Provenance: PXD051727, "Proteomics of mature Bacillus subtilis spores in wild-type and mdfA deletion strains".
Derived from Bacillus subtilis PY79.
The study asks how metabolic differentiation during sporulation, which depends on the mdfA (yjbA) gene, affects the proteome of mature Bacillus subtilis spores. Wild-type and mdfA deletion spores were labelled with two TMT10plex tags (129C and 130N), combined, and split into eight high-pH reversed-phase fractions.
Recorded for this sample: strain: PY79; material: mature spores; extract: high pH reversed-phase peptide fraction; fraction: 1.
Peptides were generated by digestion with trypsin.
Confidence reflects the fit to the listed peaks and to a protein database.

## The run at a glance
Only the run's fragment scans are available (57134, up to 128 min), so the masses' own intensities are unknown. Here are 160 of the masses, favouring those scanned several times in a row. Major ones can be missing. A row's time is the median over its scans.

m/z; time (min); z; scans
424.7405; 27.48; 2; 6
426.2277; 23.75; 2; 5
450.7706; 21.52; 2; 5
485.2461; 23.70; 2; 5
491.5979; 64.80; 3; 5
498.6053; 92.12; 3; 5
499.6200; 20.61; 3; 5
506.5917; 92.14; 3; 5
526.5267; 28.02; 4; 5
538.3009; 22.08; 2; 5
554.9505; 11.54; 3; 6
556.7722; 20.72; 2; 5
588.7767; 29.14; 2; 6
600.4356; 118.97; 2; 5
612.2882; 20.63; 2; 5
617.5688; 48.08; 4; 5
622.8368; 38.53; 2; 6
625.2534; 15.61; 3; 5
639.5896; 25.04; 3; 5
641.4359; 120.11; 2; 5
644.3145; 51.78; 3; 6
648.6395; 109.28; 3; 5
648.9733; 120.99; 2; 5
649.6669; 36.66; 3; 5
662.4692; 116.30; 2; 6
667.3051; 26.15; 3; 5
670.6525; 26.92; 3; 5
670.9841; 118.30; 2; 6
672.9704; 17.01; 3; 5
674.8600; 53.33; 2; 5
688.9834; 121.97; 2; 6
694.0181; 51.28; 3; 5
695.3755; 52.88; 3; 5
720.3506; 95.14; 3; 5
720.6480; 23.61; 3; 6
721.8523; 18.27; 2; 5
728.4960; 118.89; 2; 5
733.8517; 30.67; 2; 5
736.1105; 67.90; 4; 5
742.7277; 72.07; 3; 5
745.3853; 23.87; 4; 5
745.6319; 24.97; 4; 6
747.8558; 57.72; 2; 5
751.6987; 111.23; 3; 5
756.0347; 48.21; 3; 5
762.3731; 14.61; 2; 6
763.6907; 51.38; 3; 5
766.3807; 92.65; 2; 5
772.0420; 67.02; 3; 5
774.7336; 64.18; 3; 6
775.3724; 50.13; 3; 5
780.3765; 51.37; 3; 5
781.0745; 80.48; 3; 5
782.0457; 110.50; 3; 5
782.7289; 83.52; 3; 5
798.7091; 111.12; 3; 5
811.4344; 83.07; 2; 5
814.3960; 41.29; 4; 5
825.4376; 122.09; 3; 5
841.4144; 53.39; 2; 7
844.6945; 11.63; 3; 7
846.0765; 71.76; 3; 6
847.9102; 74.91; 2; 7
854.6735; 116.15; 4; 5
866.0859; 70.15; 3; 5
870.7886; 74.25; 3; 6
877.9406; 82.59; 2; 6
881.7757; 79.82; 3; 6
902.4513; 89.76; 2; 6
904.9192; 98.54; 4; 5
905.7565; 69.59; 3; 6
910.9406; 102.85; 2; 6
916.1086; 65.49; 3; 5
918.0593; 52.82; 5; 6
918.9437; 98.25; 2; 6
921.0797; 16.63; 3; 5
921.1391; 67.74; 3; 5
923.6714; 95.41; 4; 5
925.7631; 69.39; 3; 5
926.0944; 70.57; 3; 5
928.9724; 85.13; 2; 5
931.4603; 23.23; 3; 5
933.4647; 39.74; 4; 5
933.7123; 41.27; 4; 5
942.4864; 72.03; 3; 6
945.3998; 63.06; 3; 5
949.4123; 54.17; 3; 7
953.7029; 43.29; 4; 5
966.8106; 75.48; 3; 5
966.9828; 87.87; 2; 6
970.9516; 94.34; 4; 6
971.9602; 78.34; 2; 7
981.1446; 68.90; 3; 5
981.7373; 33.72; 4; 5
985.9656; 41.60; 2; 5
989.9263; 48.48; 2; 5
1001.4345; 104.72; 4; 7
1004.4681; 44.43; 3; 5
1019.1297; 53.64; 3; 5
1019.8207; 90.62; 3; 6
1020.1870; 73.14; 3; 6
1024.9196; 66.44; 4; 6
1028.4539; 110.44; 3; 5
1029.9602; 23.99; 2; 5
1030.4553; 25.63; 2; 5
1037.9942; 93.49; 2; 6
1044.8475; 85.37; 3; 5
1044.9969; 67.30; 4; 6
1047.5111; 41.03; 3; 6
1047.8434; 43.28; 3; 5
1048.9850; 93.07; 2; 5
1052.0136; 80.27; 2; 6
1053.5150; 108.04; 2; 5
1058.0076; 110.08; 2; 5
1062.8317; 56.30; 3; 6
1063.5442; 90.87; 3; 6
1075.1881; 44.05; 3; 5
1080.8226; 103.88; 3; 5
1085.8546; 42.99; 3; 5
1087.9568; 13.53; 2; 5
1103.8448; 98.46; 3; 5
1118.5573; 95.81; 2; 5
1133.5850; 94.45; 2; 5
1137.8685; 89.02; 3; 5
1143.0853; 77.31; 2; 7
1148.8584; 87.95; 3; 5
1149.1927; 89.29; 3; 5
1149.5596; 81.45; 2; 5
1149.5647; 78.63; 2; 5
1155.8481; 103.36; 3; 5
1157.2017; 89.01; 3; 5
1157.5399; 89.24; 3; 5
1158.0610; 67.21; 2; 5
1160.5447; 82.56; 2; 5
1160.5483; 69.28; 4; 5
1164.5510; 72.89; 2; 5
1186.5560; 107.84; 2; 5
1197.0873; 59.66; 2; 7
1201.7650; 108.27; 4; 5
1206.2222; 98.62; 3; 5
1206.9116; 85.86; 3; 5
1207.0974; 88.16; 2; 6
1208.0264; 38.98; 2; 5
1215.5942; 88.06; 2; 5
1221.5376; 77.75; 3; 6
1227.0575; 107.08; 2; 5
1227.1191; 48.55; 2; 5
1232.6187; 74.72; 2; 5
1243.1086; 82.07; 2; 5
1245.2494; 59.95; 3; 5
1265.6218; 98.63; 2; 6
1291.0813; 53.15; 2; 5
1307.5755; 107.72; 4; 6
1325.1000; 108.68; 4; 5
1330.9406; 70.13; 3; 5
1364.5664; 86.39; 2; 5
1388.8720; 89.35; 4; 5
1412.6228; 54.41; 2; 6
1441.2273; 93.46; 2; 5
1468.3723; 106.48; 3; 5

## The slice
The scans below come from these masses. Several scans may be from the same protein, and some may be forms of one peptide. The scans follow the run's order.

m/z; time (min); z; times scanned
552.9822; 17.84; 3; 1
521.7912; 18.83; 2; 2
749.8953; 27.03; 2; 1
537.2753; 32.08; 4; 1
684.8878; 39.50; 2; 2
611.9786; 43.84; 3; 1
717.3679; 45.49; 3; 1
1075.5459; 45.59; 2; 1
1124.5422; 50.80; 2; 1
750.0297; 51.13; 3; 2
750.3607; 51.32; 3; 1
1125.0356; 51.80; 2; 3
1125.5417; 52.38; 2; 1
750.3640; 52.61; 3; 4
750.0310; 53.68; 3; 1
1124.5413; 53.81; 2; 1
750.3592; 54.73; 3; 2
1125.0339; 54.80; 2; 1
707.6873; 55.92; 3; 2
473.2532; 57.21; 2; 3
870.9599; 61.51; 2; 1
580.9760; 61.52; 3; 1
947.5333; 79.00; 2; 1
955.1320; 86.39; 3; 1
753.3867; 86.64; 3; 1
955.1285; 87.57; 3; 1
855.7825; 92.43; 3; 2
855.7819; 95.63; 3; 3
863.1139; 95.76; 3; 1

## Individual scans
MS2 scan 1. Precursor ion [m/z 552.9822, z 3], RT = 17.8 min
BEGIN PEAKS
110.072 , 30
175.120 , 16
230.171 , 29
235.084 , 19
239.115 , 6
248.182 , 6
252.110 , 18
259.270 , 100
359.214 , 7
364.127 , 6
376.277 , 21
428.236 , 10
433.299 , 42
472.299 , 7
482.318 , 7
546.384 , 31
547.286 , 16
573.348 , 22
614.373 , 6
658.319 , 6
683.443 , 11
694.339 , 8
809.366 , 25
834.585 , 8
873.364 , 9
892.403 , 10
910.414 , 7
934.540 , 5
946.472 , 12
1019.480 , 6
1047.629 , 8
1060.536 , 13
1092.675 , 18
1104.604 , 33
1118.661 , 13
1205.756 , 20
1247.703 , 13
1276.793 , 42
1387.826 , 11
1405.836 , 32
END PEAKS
Call: NHEALEETK[+229.1629]K[+229.1629] (confidence 99%)
Protein: Probable 2,4-dienoyl-CoA reductase [(2E)-enoyl-CoA-producing] (fadH, O34717)
Interpreted peaks: Imm-H at 110.072 | intact tag at 230.171 | b2-NH3 at 235.084 | b2 at 252.110 | b3-NH3 at 364.127 | y1 at 376.277 | y4(2+) at 482.318 | y3 at 834.585 | y5 at 1092.675 | y6 at 1205.756 | y7 at 1276.793 | y8-H2O at 1387.826 | y8 at 1405.836

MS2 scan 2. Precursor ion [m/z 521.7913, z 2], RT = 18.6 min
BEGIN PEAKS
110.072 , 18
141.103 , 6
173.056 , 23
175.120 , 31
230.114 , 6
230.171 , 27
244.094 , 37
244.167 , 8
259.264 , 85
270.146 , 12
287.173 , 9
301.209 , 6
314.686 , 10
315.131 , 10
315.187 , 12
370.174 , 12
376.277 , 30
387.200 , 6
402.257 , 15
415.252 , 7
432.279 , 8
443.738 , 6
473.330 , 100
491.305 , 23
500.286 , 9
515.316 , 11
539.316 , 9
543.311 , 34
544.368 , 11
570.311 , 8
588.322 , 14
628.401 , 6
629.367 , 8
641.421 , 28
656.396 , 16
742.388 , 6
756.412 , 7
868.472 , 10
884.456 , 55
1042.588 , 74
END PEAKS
Call: [+229.1629]-ANQLPDR (confidence 90%)
Protein: Oligopeptidase PepF (pepF, O31605)
Interpreted peaks: y1 at 175.120 | intact tag at 230.171 | b1 at 301.209 | y3-NH3 at 370.174 | y3 at 387.200 | b2 at 415.252 | y4 at 500.286 | a3 at 515.316 | b3 at 543.311 | a4 at 628.401 | b4 at 656.396 | y6 at 742.388 | b6 at 868.472 | parent at 1042.588

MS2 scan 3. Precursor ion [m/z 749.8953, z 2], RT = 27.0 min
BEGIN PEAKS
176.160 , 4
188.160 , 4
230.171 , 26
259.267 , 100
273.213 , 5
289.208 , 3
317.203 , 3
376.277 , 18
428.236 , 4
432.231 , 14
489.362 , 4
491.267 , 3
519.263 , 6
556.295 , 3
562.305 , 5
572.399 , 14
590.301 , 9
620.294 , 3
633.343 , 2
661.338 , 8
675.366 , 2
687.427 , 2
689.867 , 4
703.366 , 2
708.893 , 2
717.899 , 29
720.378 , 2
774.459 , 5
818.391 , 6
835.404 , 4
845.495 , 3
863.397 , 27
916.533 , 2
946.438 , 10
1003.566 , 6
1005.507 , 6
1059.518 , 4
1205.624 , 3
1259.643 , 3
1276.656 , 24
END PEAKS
Call: [+229.1629]-SDSAASDM[+15.9949]IK[+229.1629] (confidence 99%)
Protein: Probable 2,4-dienoyl-CoA reductase [(2E)-enoyl-CoA-producing] (fadH, O34717)
Interpreted peaks: intact tag at 230.171 | a1 at 289.208 | b1 at 317.203 | y1 at 376.277 | b2 at 432.231 | y2 at 489.362 | a3 at 491.267 | b3 at 519.263 | a4 at 562.305 | y3-CH4SO at 572.399 | b4 at 590.301 | a5 at 633.343 | b5 at 661.338 | y4-CH4SO at 687.427 | parent-CH4SO(2+) at 717.899 | y5-CH4SO at 774.459 | a7 at 835.404 | y6-CH4SO at 845.495 | b7 at 863.397 | y7-CH4SO at 916.533 | b8-CH4SO at 946.438 | y8-CH4SO at 1003.566 | b9-CH4SO at 1059.518

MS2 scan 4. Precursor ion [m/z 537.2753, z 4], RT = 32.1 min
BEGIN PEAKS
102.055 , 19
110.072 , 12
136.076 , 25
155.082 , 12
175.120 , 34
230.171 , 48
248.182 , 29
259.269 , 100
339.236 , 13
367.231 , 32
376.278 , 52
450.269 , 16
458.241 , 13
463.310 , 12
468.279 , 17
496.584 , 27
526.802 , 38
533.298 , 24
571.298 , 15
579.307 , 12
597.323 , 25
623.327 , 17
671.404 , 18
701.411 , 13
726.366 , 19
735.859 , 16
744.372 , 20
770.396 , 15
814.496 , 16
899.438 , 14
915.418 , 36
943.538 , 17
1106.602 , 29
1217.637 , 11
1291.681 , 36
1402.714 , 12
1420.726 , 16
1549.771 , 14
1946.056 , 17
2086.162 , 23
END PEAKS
Call: [+229.1629]-HTEEEGQYELIAGERR (confidence 99%)
Protein: Nucleoid occlusion protein (noc, P37524)
Interpreted peaks: Imm-E at 102.055 | Imm-H at 110.072 | Imm-Y at 136.076 | y1 at 175.120 | intact tag at 230.171 | a1 at 339.236 | b1 at 367.231 | b2-H2O at 450.269 | b2 at 468.279 | y5-NH3 at 571.298 | b3-H2O at 579.307 | b3 at 597.323 | y6 at 701.411 | b4 at 726.366 | y7 at 814.496 | b14-H2O(2+) at 899.438 | y8 at 943.538 | y9 at 1106.602 | y10-NH3 at 1217.637 | y11 at 1291.681 | y12-H2O at 1402.714 | y12 at 1420.726 | y13 at 1549.771

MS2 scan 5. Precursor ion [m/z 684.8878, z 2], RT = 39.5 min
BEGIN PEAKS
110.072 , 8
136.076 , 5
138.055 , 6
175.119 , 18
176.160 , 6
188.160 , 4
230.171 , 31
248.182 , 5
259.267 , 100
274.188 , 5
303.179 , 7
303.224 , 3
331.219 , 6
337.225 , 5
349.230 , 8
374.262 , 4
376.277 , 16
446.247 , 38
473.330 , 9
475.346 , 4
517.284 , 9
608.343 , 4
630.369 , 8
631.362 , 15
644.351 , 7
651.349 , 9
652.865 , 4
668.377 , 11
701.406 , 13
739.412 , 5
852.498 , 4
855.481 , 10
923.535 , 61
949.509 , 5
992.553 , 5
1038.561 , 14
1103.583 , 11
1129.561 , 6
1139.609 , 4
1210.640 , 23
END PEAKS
Call: [+229.1629]-TN[+0.9840]AIAPGPIER (confidence 99%)
Protein: Probable 2,4-dienoyl-CoA reductase [(2E)-enoyl-CoA-producing] (fadH, O34717)
Interpreted peaks: y1 at 175.119 | intact tag at 230.171 | a1 at 303.224 | b1 at 331.219 | b2 at 446.247 | b3 at 517.284 | b4 at 630.369 | y6-NH3 at 651.349 | y6 at 668.377 | b5 at 701.406 | y7 at 739.412 | y8 at 852.498 | b7 at 855.481 | y9 at 923.535 | y10 at 1038.561

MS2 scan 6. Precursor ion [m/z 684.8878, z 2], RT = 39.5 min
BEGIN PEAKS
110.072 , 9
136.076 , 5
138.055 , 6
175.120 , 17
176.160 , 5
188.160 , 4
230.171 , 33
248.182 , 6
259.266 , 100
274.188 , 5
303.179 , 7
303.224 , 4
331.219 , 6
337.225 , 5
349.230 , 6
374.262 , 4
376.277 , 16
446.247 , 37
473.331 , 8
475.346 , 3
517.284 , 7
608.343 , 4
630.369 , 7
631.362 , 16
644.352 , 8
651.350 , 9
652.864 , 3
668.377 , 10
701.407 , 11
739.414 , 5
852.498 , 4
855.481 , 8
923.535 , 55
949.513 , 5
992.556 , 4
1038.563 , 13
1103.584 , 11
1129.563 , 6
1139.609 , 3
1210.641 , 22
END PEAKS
The same precursor as scan 5 and at about the same time. Shared peaks include that scan's b5, b7, y1, y6, y7, y8, y9 and y10.
Call: [+229.1629]-TN[+0.9840]AIAPGPIER (confidence 99%)
Protein: Probable 2,4-dienoyl-CoA reductase [(2E)-enoyl-CoA-producing] (fadH, O34717)
Interpreted peaks: y1 at 175.120 | intact tag at 230.171 | a1 at 303.224 | b1 at 331.219 | b2 at 446.247 | b3 at 517.284 | b4 at 630.369 | y6-NH3 at 651.350 | y6 at 668.377 | b5 at 701.407 | y7 at 739.414 | y8 at 852.498 | b7 at 855.481 | y9 at 923.535 | y10 at 1038.563

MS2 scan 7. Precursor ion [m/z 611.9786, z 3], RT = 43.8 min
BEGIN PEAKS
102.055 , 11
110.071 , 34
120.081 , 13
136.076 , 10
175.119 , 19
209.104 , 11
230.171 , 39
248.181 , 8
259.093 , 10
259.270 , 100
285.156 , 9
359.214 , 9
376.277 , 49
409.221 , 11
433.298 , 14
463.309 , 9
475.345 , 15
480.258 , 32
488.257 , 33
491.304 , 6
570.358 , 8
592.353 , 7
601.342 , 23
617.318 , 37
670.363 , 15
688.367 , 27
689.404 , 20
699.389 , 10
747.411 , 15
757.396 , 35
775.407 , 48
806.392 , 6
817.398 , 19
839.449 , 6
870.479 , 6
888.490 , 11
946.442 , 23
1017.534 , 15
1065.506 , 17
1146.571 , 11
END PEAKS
Call: [+229.1629]-EELSSIEEAHAYAR (confidence 99%)
Protein: Nucleoid occlusion protein (noc, P37524)
Interpreted peaks: Imm-E at 102.055 | Imm-H at 110.071 | Imm-Y at 136.076 | y1 at 175.119 | int. AH at 209.104 | intact tag at 230.171 | int. EE at 259.093 | b1 at 359.214 | y3 at 409.221 | y4 at 480.258 | b2 at 488.257 | b3 at 601.342 | y5 at 617.318 | b4-H2O at 670.363 | b4 at 688.367 | a5 at 747.411 | b5-H2O at 757.396 | b5 at 775.407 | y7 at 817.398 | b6-H2O at 870.479 | b6 at 888.490 | y8 at 946.442 | b7 at 1017.534 | b8 at 1146.571

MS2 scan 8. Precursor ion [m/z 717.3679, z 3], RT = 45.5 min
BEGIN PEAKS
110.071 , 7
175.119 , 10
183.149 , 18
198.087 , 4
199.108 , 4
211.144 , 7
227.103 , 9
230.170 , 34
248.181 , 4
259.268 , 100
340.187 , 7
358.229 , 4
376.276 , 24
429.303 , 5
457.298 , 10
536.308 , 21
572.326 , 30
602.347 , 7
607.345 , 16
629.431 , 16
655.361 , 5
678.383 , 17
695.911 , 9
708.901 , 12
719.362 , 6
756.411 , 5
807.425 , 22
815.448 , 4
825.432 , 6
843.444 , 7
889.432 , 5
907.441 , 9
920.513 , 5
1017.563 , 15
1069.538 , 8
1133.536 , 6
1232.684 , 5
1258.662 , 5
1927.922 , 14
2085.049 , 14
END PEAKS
Call: [+229.1629]-AGVDM[+15.9949]TSPEPIEAAC[+57.0215]K[+229.1629] (confidence 99%)
Protein: Oligopeptidase PepF (pepF, O31605)
Interpreted peaks: intact tag at 230.170 | int. EPI at 340.187 | b2 at 358.229 | y1 at 376.276 | a3 at 429.303 | b3 at 457.298 | y2 at 536.308 | b4 at 572.326 | y3 at 607.345 | b5-CH4SO at 655.361 | y4 at 678.383 | b5 at 719.362 | b6-CH4SO at 756.411 | y5 at 807.425 | b7-CH4SO at 843.444 | b7-H2O at 889.432 | b7 at 907.441 | y6 at 920.513 | y7 at 1017.563 | b9-CH4SO at 1069.538 | b9 at 1133.536

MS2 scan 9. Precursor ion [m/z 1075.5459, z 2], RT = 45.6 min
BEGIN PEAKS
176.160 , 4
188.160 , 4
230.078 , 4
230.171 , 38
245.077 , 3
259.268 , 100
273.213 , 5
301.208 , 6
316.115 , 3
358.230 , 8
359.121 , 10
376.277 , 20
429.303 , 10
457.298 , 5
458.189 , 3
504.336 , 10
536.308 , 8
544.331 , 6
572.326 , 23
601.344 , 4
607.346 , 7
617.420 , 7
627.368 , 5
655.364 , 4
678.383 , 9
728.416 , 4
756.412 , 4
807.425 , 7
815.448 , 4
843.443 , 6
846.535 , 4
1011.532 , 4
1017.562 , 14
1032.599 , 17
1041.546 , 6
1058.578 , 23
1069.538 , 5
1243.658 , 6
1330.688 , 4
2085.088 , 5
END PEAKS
Same neutral mass as scan 8, at another charge and at about the same time. The peaks in common include that scan's b3, b4, y1, y2, y3, y4, y5 and y7.
Call: [+229.1629]-AGVDM[+15.9949]TSPEPIEAAC[+57.0215]K[+229.1629] (confidence 98%)
Protein: Oligopeptidase PepF (pepF, O31605)
Interpreted peaks: intact tag at 230.171 | a1 at 273.213 | b1 at 301.208 | b2 at 358.230 | y1 at 376.277 | a3 at 429.303 | b3 at 457.298 | y2 at 536.308 | a4 at 544.331 | b4 at 572.326 | y3 at 607.346 | b5-CH4SO at 655.364 | y4 at 678.383 | b6-CH4SO at 756.412 | y5 at 807.425 | b7-CH4SO at 843.443 | y7 at 1017.562 | b9-CH4SO at 1069.538 | y9 at 1243.658 | y10 at 1330.688

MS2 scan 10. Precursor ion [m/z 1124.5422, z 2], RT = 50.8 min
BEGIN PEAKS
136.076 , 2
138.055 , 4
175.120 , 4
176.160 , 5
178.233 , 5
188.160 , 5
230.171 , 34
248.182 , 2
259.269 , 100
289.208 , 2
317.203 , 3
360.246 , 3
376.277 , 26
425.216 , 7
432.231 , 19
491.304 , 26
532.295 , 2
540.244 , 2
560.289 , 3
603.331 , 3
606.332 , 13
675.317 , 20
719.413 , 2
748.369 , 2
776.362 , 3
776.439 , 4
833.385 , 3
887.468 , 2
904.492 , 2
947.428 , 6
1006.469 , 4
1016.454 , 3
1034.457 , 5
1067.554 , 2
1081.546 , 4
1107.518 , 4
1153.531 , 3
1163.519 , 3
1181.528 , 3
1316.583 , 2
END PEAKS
Call: [+229.1629]-SDQDTGNSFYQGLN[+0.9840]DK[+229.1629] (confidence 99%)
Protein: Oligopeptidase PepF (pepF, O31605)
Interpreted peaks: Imm-Y at 136.076 | intact tag at 230.171 | a1 at 289.208 | b1 at 317.203 | y1 at 376.277 | b2 at 432.231 | y2 at 491.304 | a3 at 532.295 | b3 at 560.289 | y3 at 606.332 | b4 at 675.317 | y4 at 719.413 | a5 at 748.369 | b5 at 776.362 | y5 at 776.439 | b6 at 833.385 | y6-NH3 at 887.468 | y6 at 904.492 | b7 at 947.428 | a8 at 1006.469 | b8-H2O at 1016.454 | b8 at 1034.457 | y7 at 1067.554 | a9 at 1153.531 | b9-H2O at 1163.519 | b9 at 1181.528

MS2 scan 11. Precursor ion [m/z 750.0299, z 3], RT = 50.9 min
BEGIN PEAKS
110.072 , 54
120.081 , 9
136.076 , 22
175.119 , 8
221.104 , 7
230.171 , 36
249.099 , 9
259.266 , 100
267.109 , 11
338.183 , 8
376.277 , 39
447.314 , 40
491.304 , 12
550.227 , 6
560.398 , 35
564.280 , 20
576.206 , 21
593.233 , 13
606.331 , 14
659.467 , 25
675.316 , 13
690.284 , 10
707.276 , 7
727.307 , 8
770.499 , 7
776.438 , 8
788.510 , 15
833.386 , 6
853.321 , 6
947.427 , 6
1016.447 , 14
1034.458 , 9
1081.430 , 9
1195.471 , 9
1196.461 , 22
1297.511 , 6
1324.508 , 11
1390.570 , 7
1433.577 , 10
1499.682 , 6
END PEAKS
Same neutral mass as scan 10, at another charge and at about the same time. The peaks in common include that scan's b4, b6, b7, b8, y1, y2, y3 and y5.
Call: [+229.1629]-SDQDTGNSFYQGLN[+0.9840]DK[+229.1629] (confidence 99%)
Protein: Oligopeptidase PepF (pepF, O31605)
Interpreted peaks: Imm-F at 120.081 | Imm-Y at 136.076 | intact tag at 230.171 | y1 at 376.277 | y2 at 491.304 | y3 at 606.331 | b4 at 675.316 | y5 at 776.438 | b6 at 833.386 | b7 at 947.427 | b8-H2O at 1016.447 | b8 at 1034.458

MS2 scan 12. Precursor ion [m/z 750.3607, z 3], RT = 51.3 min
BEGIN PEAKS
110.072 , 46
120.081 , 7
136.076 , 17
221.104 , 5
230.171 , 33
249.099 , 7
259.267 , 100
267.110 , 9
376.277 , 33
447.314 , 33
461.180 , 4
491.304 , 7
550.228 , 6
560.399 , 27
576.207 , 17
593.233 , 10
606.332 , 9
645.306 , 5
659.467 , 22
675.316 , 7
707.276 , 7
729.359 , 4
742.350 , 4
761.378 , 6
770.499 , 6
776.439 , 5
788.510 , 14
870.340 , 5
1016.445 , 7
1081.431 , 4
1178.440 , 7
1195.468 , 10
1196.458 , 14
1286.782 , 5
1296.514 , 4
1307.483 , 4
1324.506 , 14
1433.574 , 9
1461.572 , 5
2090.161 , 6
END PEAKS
Call: [+229.1629]-SDQDTGNSFYQGLN[+0.9840]DK[+229.1629] picked at isotope +1 (confidence 60%); [+229.1629]-SDQDTGNSFYQ[+0.9840]GLN[+0.9840]DK[+229.1629] (confidence 10%); [+229.1629]-SDQDTGN[+0.9840]SFYQGLN[+0.9840]DK[+229.1629] (confidence 10%)
Protein: Oligopeptidase PepF (pepF, O31605), if the peptide is right
Interpreted peaks (best match): Imm-F at 120.081 | Imm-Y at 136.076 | intact tag at 230.171 | y1 at 376.277 | y2 at 491.304 | y3 at 606.332 | b4 at 675.316 | y5 at 776.439 | b8-H2O at 1016.445

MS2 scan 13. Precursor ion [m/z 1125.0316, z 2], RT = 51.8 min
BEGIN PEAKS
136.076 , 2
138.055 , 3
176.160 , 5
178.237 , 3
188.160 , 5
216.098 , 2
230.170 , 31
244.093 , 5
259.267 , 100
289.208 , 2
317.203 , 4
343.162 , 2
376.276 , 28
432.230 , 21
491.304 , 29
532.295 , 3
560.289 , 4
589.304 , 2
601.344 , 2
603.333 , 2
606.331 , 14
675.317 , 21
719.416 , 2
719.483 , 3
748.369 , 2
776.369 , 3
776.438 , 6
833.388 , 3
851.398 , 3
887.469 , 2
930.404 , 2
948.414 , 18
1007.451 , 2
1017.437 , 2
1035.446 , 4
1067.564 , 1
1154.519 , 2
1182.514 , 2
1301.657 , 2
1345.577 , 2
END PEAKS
Relative to scan 10, this peptide measures about 0.98 Da heavier. The peaks in common include scan 10's b5, b6, y1, y2, y3, y4, y5 and y7. Shifted by that mass: that scan's b7 to 948.414, b8 to 1035.446, b9 to 1182.514.
Call: [+229.1629]-SDQDTGN[+0.9840]SFYQGLN[+0.9840]DK[+229.1629] (confidence 99%)
Protein: Oligopeptidase PepF (pepF, O31605)
Interpreted peaks: Imm-Y at 136.076 | int. DQ-CO at 216.098 | intact tag at 230.170 | int. DQ at 244.093 | a1 at 289.208 | b1 at 317.203 | y1 at 376.276 | b2 at 432.230 | y2 at 491.304 | a3 at 532.295 | b3 at 560.289 | y3-NH3 at 589.304 | y3 at 606.331 | b4 at 675.317 | y4 at 719.416 | a5 at 748.369 | b5 at 776.369 | y5 at 776.438 | b6 at 833.388 | y6-NH3 at 887.469 | b7-H2O at 930.404 | b7 at 948.414 | a8 at 1007.451 | b8-H2O at 1017.437 | b8 at 1035.446 | y7 at 1067.564 | a9 at 1154.519 | b9 at 1182.514 | y9 at 1301.657 | b10 at 1345.577

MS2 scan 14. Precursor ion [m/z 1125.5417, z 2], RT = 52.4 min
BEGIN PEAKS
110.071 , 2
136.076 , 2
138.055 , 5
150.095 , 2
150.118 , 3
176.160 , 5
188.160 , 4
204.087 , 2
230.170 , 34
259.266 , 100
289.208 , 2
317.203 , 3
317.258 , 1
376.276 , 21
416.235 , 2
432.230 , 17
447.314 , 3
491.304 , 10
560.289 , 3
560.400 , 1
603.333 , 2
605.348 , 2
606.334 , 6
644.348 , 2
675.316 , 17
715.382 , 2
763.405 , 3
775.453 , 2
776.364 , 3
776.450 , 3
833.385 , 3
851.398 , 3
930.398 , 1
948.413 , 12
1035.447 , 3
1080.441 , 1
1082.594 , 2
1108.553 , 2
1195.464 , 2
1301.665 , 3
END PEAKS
Call: [+229.1629]-SDQDTGN[+0.9840]SFYQGLNDK[+229.1629] picked at isotope +2 (confidence 90%)
Protein: Oligopeptidase PepF (pepF, O31605)
Interpreted peaks: Imm-Y at 136.076 | intact tag at 230.170 | a1 at 289.208 | b1 at 317.203 | y1 at 376.276 | b2 at 432.230 | y2 at 491.304 | b3 at 560.289 | y3 at 605.348 | b4 at 675.316 | y5 at 775.453 | b5 at 776.364 | y5 M+1 at 776.450 | b6 at 833.385 | b7-H2O at 930.398 | b7 at 948.413 | b8 at 1035.447

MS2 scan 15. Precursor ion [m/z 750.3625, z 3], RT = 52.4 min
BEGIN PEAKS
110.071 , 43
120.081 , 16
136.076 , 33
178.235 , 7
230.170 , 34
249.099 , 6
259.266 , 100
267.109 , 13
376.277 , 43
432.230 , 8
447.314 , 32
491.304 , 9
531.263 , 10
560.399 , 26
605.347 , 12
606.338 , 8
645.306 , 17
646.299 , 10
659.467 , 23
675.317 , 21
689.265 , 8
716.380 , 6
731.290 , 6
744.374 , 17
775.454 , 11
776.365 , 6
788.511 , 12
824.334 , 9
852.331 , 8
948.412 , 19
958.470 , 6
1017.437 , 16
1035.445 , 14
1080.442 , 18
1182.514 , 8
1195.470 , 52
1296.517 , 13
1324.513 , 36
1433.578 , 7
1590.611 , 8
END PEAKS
Call: [+229.1629]-SDQDTGN[+0.9840]SFYQGLNDK[+229.1629] picked at isotope +1 (confidence 90%)
Protein: Oligopeptidase PepF (pepF, O31605)
Interpreted peaks: Imm-F at 120.081 | Imm-Y at 136.076 | intact tag at 230.170 | y1 at 376.277 | b2 at 432.230 | y2 at 491.304 | y3 at 605.347 | b4 at 675.317 | y5 at 775.454 | b5 at 776.365 | b7 at 948.412 | b8-H2O at 1017.437 | b8 at 1035.445 | b9 at 1182.514

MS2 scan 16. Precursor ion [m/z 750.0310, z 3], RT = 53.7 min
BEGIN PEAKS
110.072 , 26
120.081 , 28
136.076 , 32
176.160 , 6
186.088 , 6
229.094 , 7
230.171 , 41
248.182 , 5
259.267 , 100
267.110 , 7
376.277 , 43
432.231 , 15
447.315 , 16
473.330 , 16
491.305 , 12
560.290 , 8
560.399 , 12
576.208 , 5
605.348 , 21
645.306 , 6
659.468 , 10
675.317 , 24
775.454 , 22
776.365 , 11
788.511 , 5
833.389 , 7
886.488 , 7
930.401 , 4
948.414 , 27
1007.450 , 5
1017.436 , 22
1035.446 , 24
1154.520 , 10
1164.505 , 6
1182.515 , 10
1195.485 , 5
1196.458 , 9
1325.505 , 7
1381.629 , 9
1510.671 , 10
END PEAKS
Same neutral mass as scan 10, in a different charge state, but 3 min later. A modification may sit on another residue here, which would move the fragments between the two sites. The peaks in common include that scan's b2, b3, b4, b5, b6, y1 and y2.
Call: [+229.1629]-SDQDTGN[+0.9840]SFYQGLNDK[+229.1629] (confidence 99%)
Protein: Oligopeptidase PepF (pepF, O31605)
Interpreted peaks: Imm-F at 120.081 | Imm-Y at 136.076 | int. QG at 186.088 | intact tag at 230.171 | y1 at 376.277 | b2 at 432.231 | y2 at 491.305 | b3 at 560.290 | y3 at 605.348 | b4 at 675.317 | y5 at 775.454 | b5 at 776.365 | b6 at 833.389 | y6-NH3 at 886.488 | b7-H2O at 930.401 | b7 at 948.414 | a8 at 1007.450 | b8-H2O at 1017.436 | b8 at 1035.446 | a9 at 1154.520 | b9-H2O at 1164.505 | b9 at 1182.515

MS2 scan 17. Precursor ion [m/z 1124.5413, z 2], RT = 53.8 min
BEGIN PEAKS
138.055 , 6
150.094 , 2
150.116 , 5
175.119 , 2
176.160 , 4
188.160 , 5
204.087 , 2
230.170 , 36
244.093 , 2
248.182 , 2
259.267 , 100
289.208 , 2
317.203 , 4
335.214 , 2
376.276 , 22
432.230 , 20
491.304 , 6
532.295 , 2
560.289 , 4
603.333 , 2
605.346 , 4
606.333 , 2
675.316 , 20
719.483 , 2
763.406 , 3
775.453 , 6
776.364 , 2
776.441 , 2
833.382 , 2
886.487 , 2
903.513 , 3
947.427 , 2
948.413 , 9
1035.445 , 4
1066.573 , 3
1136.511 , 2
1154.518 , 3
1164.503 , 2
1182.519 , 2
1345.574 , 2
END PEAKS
The same neutral mass as scan 11, in a different charge state, but 3 min later. A modification may sit on another residue here, which would move the fragments between the two sites. Shared peaks include scan 11's b4, b6, y1 and y2.
Call: [+229.1629]-SDQDTGN[+0.9840]SFYQGLNDK[+229.1629] (confidence 98%)
Protein: Oligopeptidase PepF (pepF, O31605)
Interpreted peaks: intact tag at 230.170 | a1 at 289.208 | b1 at 317.203 | y1 at 376.276 | b2 at 432.230 | y2 at 491.304 | a3 at 532.295 | b3 at 560.289 | y3 at 605.346 | b4 at 675.316 | y5 at 775.453 | b5 at 776.364 | b6 at 833.382 | y6-NH3 at 886.487 | y6 at 903.513 | b7 at 948.413 | b8 at 1035.445 | y7 at 1066.573 | a9 at 1154.518 | b9-H2O at 1164.503 | b9 at 1182.519 | b10 at 1345.574

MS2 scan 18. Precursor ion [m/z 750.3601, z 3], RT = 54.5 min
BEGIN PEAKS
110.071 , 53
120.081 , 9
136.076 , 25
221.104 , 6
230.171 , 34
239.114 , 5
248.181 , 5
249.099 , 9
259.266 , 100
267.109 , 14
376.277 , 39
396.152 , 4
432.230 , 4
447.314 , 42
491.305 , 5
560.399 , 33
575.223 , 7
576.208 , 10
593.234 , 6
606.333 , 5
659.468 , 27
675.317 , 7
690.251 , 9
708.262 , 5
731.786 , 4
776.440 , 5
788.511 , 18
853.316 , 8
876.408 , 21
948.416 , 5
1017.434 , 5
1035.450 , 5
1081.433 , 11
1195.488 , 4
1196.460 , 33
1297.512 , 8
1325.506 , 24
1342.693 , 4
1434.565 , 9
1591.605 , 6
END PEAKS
Same neutral mass as scan 13, at another charge, but 3 min later. Recurring here: scan 13's b2, b4, b7, b8, y1, y2, y3 and y5.
Call: [+229.1629]-SDQDTGN[+0.9840]SFYQGLN[+0.9840]DK[+229.1629] (confidence 95%)
Protein: Oligopeptidase PepF (pepF, O31605)
Interpreted peaks: Imm-F at 120.081 | Imm-Y at 136.076 | intact tag at 230.171 | y1 at 376.277 | b2 at 432.230 | y2 at 491.305 | y3 at 606.333 | b4 at 675.317 | y5 at 776.440 | b7 at 948.416 | b8-H2O at 1017.434 | b8 at 1035.450

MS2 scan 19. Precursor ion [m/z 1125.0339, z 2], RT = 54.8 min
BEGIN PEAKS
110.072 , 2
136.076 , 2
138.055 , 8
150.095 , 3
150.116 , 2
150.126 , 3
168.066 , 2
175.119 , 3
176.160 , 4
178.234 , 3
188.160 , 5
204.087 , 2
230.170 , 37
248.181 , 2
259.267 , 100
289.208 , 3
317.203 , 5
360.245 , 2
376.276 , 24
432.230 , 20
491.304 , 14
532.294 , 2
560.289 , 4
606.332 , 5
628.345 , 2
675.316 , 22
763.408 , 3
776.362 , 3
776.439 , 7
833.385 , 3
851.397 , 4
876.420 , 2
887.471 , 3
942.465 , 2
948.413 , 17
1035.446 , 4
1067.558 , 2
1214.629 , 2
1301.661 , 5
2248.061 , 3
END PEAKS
Same precursor as scan 13, but 3 min later. Shared peaks include that scan's b7, b8, y1, y2, y3, y5, y7 and y9.
Call: [+229.1629]-SDQDTGN[+0.9840]SFYQGLN[+0.9840]DK[+229.1629] (confidence 99%)
Protein: Oligopeptidase PepF (pepF, O31605)
Interpreted peaks: Imm-Y at 136.076 | intact tag at 230.170 | a1 at 289.208 | b1 at 317.203 | y1 at 376.276 | b2 at 432.230 | y2 at 491.304 | a3 at 532.294 | b3 at 560.289 | y3 at 606.332 | b4 at 675.316 | b5 at 776.362 | y5 at 776.439 | b6 at 833.385 | y6-NH3 at 887.471 | b7 at 948.413 | b8 at 1035.446 | y7 at 1067.558 | y8 at 1214.629 | y9 at 1301.661

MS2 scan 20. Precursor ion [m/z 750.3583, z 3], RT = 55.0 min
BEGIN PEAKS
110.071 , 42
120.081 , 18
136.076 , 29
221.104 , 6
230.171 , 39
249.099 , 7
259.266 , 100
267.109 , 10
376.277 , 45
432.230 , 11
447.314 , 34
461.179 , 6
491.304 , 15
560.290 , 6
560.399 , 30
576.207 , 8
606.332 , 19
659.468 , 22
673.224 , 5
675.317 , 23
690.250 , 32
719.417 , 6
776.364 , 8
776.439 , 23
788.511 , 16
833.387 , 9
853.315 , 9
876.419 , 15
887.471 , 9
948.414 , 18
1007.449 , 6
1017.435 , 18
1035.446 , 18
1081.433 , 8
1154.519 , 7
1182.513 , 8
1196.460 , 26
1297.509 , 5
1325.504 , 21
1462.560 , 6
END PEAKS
Same neutral mass as scan 19, in a different charge state and at about the same time. The peaks in common include scan 19's b5, b6, b7, b8, y1, y2, y3 and y5.
Call: [+229.1629]-SDQDTGN[+0.9840]SFYQGLN[+0.9840]DK[+229.1629] (confidence 99%)
Protein: Oligopeptidase PepF (pepF, O31605)
Interpreted peaks: Imm-F at 120.081 | Imm-Y at 136.076 | intact tag at 230.171 | y1 at 376.277 | b2 at 432.230 | y2 at 491.304 | b3 at 560.290 | y3 at 606.332 | b4 at 675.317 | y4 at 719.417 | b5 at 776.364 | y5 at 776.439 | b6 at 833.387 | y6-NH3 at 887.471 | b7 at 948.414 | a8 at 1007.449 | b8-H2O at 1017.435 | b8 at 1035.446 | a9 at 1154.519 | b9 at 1182.513

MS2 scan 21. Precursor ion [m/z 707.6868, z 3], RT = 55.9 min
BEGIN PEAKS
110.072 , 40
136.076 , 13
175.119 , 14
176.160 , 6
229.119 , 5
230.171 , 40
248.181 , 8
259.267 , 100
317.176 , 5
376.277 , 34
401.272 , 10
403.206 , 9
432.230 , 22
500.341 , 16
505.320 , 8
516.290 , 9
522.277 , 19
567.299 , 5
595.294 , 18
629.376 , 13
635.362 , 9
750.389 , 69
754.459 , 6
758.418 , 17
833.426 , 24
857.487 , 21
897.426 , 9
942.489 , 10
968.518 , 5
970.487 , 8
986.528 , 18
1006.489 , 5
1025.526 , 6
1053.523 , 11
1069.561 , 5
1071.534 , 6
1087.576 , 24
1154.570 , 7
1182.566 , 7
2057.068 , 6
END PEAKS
Call: [+229.1629]-YEIDM[+15.9949]HTEVEIIGGNR (confidence 99%)
Protein: UDP-N-acetylenolpyruvoylglucosamine reductase (murB, P18579)
Interpreted peaks: Imm-H at 110.072 | Imm-Y at 136.076 | y1 at 175.119 | int. ID at 229.119 | intact tag at 230.171 | y4 at 403.206 | y5 at 516.290 | b2 at 522.277 | y6 at 629.376 | b3 at 635.362 | b4 at 750.389 | y7 at 758.418 | b5-CH4SO at 833.426 | y8 at 857.487 | b5 at 897.426 | y9-H2O at 968.518 | b6-CH4SO at 970.487 | y9 at 986.528 | y10-H2O at 1069.561 | b7-CH4SO at 1071.534 | y10 at 1087.576

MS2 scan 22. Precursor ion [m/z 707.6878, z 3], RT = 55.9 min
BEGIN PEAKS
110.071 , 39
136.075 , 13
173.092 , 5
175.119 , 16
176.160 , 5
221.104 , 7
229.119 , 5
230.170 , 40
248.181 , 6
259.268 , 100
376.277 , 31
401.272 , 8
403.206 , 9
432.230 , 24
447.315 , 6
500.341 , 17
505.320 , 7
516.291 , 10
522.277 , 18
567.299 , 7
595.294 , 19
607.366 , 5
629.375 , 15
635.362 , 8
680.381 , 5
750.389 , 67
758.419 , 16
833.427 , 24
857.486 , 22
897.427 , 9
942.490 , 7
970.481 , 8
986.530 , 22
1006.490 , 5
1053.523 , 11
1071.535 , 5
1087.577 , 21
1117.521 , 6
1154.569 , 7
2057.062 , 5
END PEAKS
Same precursor as scan 21 and at about the same time. The peaks in common include scan 21's y1, y4, y5, y6, y7, y8, y9 and y10.
Call: [+229.1629]-YEIDM[+15.9949]HTEVEIIGGNR (confidence 99%)
Protein: UDP-N-acetylenolpyruvoylglucosamine reductase (murB, P18579)
Interpreted peaks: Imm-H at 110.071 | Imm-Y at 136.075 | y1 at 175.119 | int. ID at 229.119 | intact tag at 230.170 | y4 at 403.206 | y5 at 516.291 | b2 at 522.277 | a3 at 607.366 | y6 at 629.375 | b3 at 635.362 | b4 at 750.389 | y7 at 758.419 | b5-CH4SO at 833.427 | y8 at 857.486 | b5 at 897.427 | b6-CH4SO at 970.481 | y9 at 986.530 | b7-CH4SO at 1071.535 | y10 at 1087.577 | b7-H2O at 1117.521

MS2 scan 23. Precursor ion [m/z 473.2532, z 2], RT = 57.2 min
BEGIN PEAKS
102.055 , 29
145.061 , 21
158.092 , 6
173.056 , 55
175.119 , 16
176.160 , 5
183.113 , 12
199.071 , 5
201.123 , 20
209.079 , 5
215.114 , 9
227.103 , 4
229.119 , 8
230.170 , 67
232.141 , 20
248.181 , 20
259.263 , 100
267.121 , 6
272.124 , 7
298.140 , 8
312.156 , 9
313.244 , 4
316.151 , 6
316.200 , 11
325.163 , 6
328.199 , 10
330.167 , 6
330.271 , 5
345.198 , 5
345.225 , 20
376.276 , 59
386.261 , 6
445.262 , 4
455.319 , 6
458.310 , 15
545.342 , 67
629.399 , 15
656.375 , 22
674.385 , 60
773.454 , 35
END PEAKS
Call: no peptide assigned

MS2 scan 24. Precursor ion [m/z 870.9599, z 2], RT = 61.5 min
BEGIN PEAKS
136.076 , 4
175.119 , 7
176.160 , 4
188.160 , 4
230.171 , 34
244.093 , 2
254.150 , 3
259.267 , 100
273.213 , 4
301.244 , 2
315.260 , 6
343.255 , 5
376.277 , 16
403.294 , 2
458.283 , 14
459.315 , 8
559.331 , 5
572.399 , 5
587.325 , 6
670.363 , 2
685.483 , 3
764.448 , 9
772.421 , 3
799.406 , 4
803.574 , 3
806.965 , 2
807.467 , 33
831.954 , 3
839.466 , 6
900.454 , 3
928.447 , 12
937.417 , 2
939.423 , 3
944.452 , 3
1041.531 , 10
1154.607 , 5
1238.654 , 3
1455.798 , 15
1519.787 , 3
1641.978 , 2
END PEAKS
Call: [+229.1629]-LDEM[+15.9949]EELLM[+15.9949]K[+229.1629] (confidence 90%)
Protein: Oligopeptidase PepF (pepF, O31605)
Interpreted peaks: intact tag at 230.171 | a1 at 315.260 | b1 at 343.255 | y1 at 376.277 | b2 at 458.283 | y2-CH4SO at 459.315 | a3 at 559.331 | y3-CH4SO at 572.399 | b3 at 587.325 | b4-CH4SO at 670.363 | y4-CH4SO at 685.483 | b5-CH4SO at 799.406 | b6-CH4SO at 928.447 | b7-CH4SO at 1041.531 | y7 at 1154.607

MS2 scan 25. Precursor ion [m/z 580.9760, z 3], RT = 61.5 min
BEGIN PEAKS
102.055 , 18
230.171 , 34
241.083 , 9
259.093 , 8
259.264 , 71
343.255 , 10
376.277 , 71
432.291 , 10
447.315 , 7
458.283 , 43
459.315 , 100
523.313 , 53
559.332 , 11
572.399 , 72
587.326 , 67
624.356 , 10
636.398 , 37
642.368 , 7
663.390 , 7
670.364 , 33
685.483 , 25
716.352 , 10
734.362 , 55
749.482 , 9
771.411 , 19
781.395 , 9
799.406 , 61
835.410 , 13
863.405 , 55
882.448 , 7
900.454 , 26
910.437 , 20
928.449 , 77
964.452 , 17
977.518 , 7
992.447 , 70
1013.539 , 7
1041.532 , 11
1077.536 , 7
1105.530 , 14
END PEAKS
Same neutral mass as scan 24, at another charge and at about the same time. Shared peaks include scan 24's b1, b2, b3 and y1.
Call: [+229.1629]-LDEM[+15.9949]EELLM[+15.9949]K[+229.1629] (confidence 99%)
Protein: Oligopeptidase PepF (pepF, O31605)
Interpreted peaks: Imm-E at 102.055 | intact tag at 230.171 | int. EE-H2O at 241.083 | int. EE at 259.093 | b1 at 343.255 | y1 at 376.277 | b2 at 458.283 | y2-CH4SO at 459.315 | y2 at 523.313 | a3 at 559.332 | y3-CH4SO at 572.399 | b3 at 587.326 | y3 at 636.398 | b4-CH4SO at 670.364 | y4-CH4SO at 685.483 | b4-H2O at 716.352 | b4 at 734.362 | y4 at 749.482 | b5-CH4SO at 799.406 | a5 at 835.410 | b5 at 863.405 | b6-CH4SO at 928.449 | a6 at 964.452 | b6 at 992.447 | b7-CH4SO at 1041.532 | a7 at 1077.536 | b7 at 1105.530

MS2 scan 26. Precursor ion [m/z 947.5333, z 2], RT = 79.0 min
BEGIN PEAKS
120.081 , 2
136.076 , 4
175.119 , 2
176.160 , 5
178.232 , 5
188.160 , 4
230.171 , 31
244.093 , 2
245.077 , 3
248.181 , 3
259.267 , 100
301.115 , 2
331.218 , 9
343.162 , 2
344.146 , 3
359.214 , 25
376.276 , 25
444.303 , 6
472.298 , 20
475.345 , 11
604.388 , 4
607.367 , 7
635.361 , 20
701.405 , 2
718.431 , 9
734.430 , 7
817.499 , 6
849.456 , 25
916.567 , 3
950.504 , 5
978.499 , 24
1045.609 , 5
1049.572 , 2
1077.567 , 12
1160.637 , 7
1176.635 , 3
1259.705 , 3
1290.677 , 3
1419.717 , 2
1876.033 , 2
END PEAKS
Call: [+229.1629]-ELYVDEVVNEVK[+229.1629] (confidence 99%)
Protein: GTP pyrophosphokinase (relA, O54408)
Interpreted peaks: Imm-Y at 136.076 | intact tag at 230.171 | int. NE at 244.093 | int. DE at 245.077 | a1 at 331.218 | int. VNE at 343.162 | int. VDE at 344.146 | b1 at 359.214 | y1 at 376.276 | a2 at 444.303 | b2 at 472.298 | y2 at 475.345 | y3 at 604.388 | a3 at 607.367 | b3 at 635.361 | y4-NH3 at 701.405 | y4 at 718.431 | b4 at 734.430 | y5 at 817.499 | b5 at 849.456 | y6 at 916.567 | a6 at 950.504 | b6 at 978.499 | y7 at 1045.609 | a7 at 1049.572 | b7 at 1077.567 | y8 at 1160.637 | b8 at 1176.635 | y9 at 1259.705 | b9 at 1290.677 | b10 at 1419.717

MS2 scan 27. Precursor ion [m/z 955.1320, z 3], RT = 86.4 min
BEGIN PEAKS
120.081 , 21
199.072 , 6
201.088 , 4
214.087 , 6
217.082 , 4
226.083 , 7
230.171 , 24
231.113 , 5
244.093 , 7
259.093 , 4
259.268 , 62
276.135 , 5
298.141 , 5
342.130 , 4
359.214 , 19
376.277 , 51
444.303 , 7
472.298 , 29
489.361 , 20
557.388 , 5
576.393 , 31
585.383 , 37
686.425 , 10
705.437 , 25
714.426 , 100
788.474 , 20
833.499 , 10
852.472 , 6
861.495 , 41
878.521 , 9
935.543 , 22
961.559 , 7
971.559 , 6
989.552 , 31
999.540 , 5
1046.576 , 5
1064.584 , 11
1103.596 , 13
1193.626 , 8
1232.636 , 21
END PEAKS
Call: [+229.1629]-EILEFQNESTDAEEFM[+15.9949]ESLK[+229.1629] (confidence 99%)
Protein: GTP pyrophosphokinase (relA, O54408)
Interpreted peaks: Imm-F at 120.081 | int. ES-H2O at 199.072 | int. AE at 201.088 | int. ES at 217.082 | int. NE-H2O at 226.083 | intact tag at 230.171 | int. NE at 244.093 | int. EE at 259.093 | int. FQ at 276.135 | b1 at 359.214 | y1 at 376.277 | a2 at 444.303 | b2 at 472.298 | y2 at 489.361 | a3 at 557.388 | y3 at 576.393 | b3 at 585.383 | y4 at 705.437 | b4 at 714.426 | y5-CH4SO at 788.474 | a5 at 833.499 | y5 at 852.472 | b5 at 861.495 | y6-CH4SO at 935.543 | a6 at 961.559 | b6 at 989.552 | y6 at 999.540 | y7-CH4SO at 1064.584 | b7 at 1103.596 | y8-CH4SO at 1193.626 | b8 at 1232.636

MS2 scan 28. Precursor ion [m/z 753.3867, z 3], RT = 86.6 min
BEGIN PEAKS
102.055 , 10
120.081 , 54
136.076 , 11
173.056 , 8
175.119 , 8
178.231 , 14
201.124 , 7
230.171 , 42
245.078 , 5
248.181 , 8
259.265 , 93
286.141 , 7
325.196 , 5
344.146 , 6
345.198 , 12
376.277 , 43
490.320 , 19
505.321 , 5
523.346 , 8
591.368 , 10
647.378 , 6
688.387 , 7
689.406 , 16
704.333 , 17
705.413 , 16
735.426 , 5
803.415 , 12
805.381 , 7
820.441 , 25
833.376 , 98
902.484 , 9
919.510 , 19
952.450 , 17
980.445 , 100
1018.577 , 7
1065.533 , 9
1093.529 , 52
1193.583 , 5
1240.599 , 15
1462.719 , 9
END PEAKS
Call: [+229.1629]-N[+0.9840]ETEEFLFVVDNTNK[+229.1629] (confidence 99%)
Protein: Uncharacterized protein YozC (yozC, O31848)
Interpreted peaks: Imm-E at 102.055 | Imm-F at 120.081 | intact tag at 230.171 | b1 at 345.198 | y1 at 376.277 | y2 at 490.320 | y3 at 591.368 | y4-NH3 at 688.387 | b4 at 704.333 | y4 at 705.413 | y5-NH3 at 803.415 | a5 at 805.381 | y5 at 820.441 | b5 at 833.376 | y6-NH3 at 902.484 | y6 at 919.510 | a6 at 952.450 | b6 at 980.445 | y7 at 1018.577 | a7 at 1065.533 | b7 at 1093.529 | b8 at 1240.599

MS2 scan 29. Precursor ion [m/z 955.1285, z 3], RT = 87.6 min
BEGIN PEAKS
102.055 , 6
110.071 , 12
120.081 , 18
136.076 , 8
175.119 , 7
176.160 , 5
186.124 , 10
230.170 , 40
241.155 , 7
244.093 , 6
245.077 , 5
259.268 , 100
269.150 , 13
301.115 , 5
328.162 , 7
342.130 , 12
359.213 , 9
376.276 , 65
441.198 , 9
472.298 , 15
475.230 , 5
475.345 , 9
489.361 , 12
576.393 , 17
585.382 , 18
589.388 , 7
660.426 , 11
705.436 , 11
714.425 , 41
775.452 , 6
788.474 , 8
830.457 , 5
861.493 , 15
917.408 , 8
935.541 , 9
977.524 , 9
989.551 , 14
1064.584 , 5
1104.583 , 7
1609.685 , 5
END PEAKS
The same precursor as scan 27. The peaks in common include that scan's b3, b4, b5, b6, y1, y2, y3 and y4.
Call: [+229.1629]-EILEFQNESTDAEEFM[+15.9949]ESLK[+229.1629] (confidence 90%)
Protein: GTP pyrophosphokinase (relA, O54408)
Interpreted peaks: Imm-E at 102.055 | Imm-F at 120.081 | intact tag at 230.170 | int. NE at 244.093 | b1 at 359.213 | y1 at 376.276 | b2 at 472.298 | y2 at 489.361 | y3 at 576.393 | b3 at 585.382 | y4 at 705.436 | b4 at 714.425 | y5-CH4SO at 788.474 | b5 at 861.493 | y6-CH4SO at 935.541 | b6 at 989.551 | y7-CH4SO at 1064.584

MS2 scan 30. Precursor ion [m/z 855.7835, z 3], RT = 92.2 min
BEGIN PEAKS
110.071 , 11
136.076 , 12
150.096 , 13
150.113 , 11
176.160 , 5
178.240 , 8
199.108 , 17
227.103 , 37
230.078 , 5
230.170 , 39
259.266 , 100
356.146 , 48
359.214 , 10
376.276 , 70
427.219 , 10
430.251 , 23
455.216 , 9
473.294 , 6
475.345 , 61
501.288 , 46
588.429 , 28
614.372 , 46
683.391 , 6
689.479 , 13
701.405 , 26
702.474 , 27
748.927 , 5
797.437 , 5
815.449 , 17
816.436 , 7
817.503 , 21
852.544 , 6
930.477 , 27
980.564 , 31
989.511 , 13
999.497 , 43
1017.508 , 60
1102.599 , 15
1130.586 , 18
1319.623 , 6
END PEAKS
Call: [+229.1629]-EAALSNN[+0.9840]SIPEEVYDNLVK[+229.1629] picked at isotope +1 (confidence 90%)
Protein: Oligopeptidase PepF (pepF, O31605)
Interpreted peaks: Imm-Y at 136.076 | int. PE-CO at 199.108 | int. PE at 227.103 | int. NN[+0.9840] at 230.078 | intact tag at 230.170 | int. PEE at 356.146 | b1 at 359.214 | y1 at 376.276 | int. SIPE at 427.219 | b2 at 430.251 | int. PEEV at 455.216 | a3 at 473.294 | y2 at 475.345 | b3 at 501.288 | y3 at 588.429 | b4 at 614.372 | b5-H2O at 683.391 | b5 at 701.405 | y4 at 702.474 | b6-H2O at 797.437 | b6 at 815.449 | y5 at 817.503 | b7 at 930.477 | y6 at 980.564 | a8 at 989.511 | b8-H2O at 999.497 | b8 at 1017.508 | a9 at 1102.599 | b9 at 1130.586

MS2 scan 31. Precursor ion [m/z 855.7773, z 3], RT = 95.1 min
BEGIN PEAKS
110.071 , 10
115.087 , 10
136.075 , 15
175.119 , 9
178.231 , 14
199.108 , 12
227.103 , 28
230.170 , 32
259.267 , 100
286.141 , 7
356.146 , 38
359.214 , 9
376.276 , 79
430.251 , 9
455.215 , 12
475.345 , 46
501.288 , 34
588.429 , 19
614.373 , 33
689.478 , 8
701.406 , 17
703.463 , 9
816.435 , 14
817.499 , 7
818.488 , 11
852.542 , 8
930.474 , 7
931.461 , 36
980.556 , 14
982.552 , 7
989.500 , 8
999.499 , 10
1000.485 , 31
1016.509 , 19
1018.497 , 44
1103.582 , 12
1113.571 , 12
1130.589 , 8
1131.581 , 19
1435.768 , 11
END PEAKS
Call: [+229.1629]-EAALSN[+0.9840]N[+0.9840]SIPEEVYDNLVK[+229.1629] (confidence 95%)
Protein: Oligopeptidase PepF (pepF, O31605)
Interpreted peaks: Imm-Y at 136.075 | int. PE-CO at 199.108 | int. PE at 227.103 | intact tag at 230.170 | int. PEE at 356.146 | b1 at 359.214 | y1 at 376.276 | b2 at 430.251 | int. PEEV at 455.215 | y2 at 475.345 | b3 at 501.288 | y3 at 588.429 | b4 at 614.373 | b5 at 701.406 | b6 at 816.435 | y5 at 817.499 | b7 at 931.461 | y6 at 980.556 | b8-H2O at 1000.485 | b8 at 1018.497 | a9 at 1103.582 | b9-H2O at 1113.571 | b9 at 1131.581

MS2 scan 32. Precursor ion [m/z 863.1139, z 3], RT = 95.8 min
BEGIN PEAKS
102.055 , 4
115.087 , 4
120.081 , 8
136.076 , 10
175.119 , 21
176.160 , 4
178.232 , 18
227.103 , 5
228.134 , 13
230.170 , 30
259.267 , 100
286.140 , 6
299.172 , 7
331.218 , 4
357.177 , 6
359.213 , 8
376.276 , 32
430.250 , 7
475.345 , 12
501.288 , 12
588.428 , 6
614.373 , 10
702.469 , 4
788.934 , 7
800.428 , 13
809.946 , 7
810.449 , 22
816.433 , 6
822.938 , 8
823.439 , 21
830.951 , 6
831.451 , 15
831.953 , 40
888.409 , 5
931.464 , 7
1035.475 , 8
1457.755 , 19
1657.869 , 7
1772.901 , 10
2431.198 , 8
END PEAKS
Compared with scan 31, this peptide measures about 22.01 Da heavier. Shared peaks include scan 31's b1, b2, b3, b4, y1, y2 and y3.
Call: [+229.1629]-EAALSNNSIPEEVYDNLVK[+229.1629] with an aluminium ion in place of three protons (+23.958 Da); the site is not settled (confidence 90%)
Protein: Oligopeptidase PepF (pepF, O31605)
Interpreted peaks: Imm-E at 102.055 | Imm-Y at 136.076 | intact tag at 230.170 | a1 at 331.218 | b1 at 359.213 | y1 at 376.276 | b2 at 430.250 | y2 at 475.345 | b3 at 501.288 | y3 at 588.428 | b4 at 614.373 | y4 at 702.469 | y5-H2O at 823.439 | y13 at 1772.901

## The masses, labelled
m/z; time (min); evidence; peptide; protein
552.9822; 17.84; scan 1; NHEALEETK[+229.1629]K[+229.1629]; fadH
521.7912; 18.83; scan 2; [+229.1629]-ANQLPDR; pepF
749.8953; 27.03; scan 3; [+229.1629]-SDSAASDM[+15.9949]IK[+229.1629]; fadH
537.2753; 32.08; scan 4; [+229.1629]-HTEEEGQYELIAGERR; noc
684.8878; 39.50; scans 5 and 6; [+229.1629]-TN[+0.9840]AIAPGPIER; fadH
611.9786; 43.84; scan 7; [+229.1629]-EELSSIEEAHAYAR; noc
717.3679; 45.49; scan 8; [+229.1629]-AGVDM[+15.9949]TSPEPIEAAC[+57.0215]K[+229.1629]; pepF
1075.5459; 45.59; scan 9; [+229.1629]-AGVDM[+15.9949]TSPEPIEAAC[+57.0215]K[+229.1629]; pepF
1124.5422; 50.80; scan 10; [+229.1629]-SDQDTGNSFYQGLN[+0.9840]DK[+229.1629]; pepF
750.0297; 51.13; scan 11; [+229.1629]-SDQDTGNSFYQGLN[+0.9840]DK[+229.1629]; pepF
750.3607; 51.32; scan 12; [+229.1629]-SDQDTGNSFYQGLN[+0.9840]DK[+229.1629] picked at isotope +1 (uncertain); pepF, if the peptide is right
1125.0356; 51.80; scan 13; [+229.1629]-SDQDTGN[+0.9840]SFYQGLN[+0.9840]DK[+229.1629]; pepF
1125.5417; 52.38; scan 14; [+229.1629]-SDQDTGN[+0.9840]SFYQGLNDK[+229.1629] picked at isotope +2; pepF
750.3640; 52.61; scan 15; [+229.1629]-SDQDTGN[+0.9840]SFYQGLNDK[+229.1629] picked at isotope +1; pepF
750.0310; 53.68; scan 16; [+229.1629]-SDQDTGN[+0.9840]SFYQGLNDK[+229.1629]; pepF
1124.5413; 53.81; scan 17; [+229.1629]-SDQDTGN[+0.9840]SFYQGLNDK[+229.1629]; pepF
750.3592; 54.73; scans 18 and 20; [+229.1629]-SDQDTGN[+0.9840]SFYQGLN[+0.9840]DK[+229.1629]; pepF
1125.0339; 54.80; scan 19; [+229.1629]-SDQDTGN[+0.9840]SFYQGLN[+0.9840]DK[+229.1629]; pepF
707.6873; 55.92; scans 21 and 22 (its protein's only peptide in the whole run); [+229.1629]-YEIDM[+15.9949]HTEVEIIGGNR; murB (rests on one peptide)
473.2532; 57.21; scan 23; no label; -
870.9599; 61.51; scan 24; [+229.1629]-LDEM[+15.9949]EELLM[+15.9949]K[+229.1629]; pepF
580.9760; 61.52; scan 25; [+229.1629]-LDEM[+15.9949]EELLM[+15.9949]K[+229.1629]; pepF
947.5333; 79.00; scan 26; [+229.1629]-ELYVDEVVNEVK[+229.1629]; relA
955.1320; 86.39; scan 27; [+229.1629]-EILEFQNESTDAEEFM[+15.9949]ESLK[+229.1629]; relA
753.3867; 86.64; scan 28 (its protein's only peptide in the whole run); [+229.1629]-N[+0.9840]ETEEFLFVVDNTNK[+229.1629]; yozC (rests on one peptide)
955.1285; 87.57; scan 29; [+229.1629]-EILEFQNESTDAEEFM[+15.9949]ESLK[+229.1629]; relA
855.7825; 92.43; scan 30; [+229.1629]-EAALSNN[+0.9840]SIPEEVYDNLVK[+229.1629] picked at isotope +1; pepF
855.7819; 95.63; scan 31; [+229.1629]-EAALSN[+0.9840]N[+0.9840]SIPEEVYDNLVK[+229.1629]; pepF
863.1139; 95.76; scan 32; [+229.1629]-EAALSNNSIPEEVYDNLVK[+229.1629], carrying an aluminium ion in place of three protons (+23.958 Da) at an undetermined site; pepF

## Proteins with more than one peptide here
- Scans 1, 3, 5 and 6: 3 peptides of Probable 2,4-dienoyl-CoA reductase [(2E)-enoyl-CoA-producing] (fadH, O34717). These scans cover residues 36-45, 63-72 and 179-189 of its 254 residues.
- Scans 2, 8, 9, 10, 11, 13, 14, 15, 16, 17, 18, 19, 20, 24, 25, 30, 31 and 32: 5 peptides of Oligopeptidase PepF (pepF, O31605). These scans cover residues 68-74, 148-163, 323-341, 636-651 and 657-666 of its 670 residues. Scan 12 may belong here too.
- Scans 4 and 7: 2 peptides of Nucleoid occlusion protein (noc, P37524). These scans cover residues 74-89 and 125-138 of its 283 residues.
- Scans 26, 27 and 29: 2 peptides of GTP pyrophosphokinase (relA, O54408). These scans cover residues 215-226 and 367-386 of its 734 residues.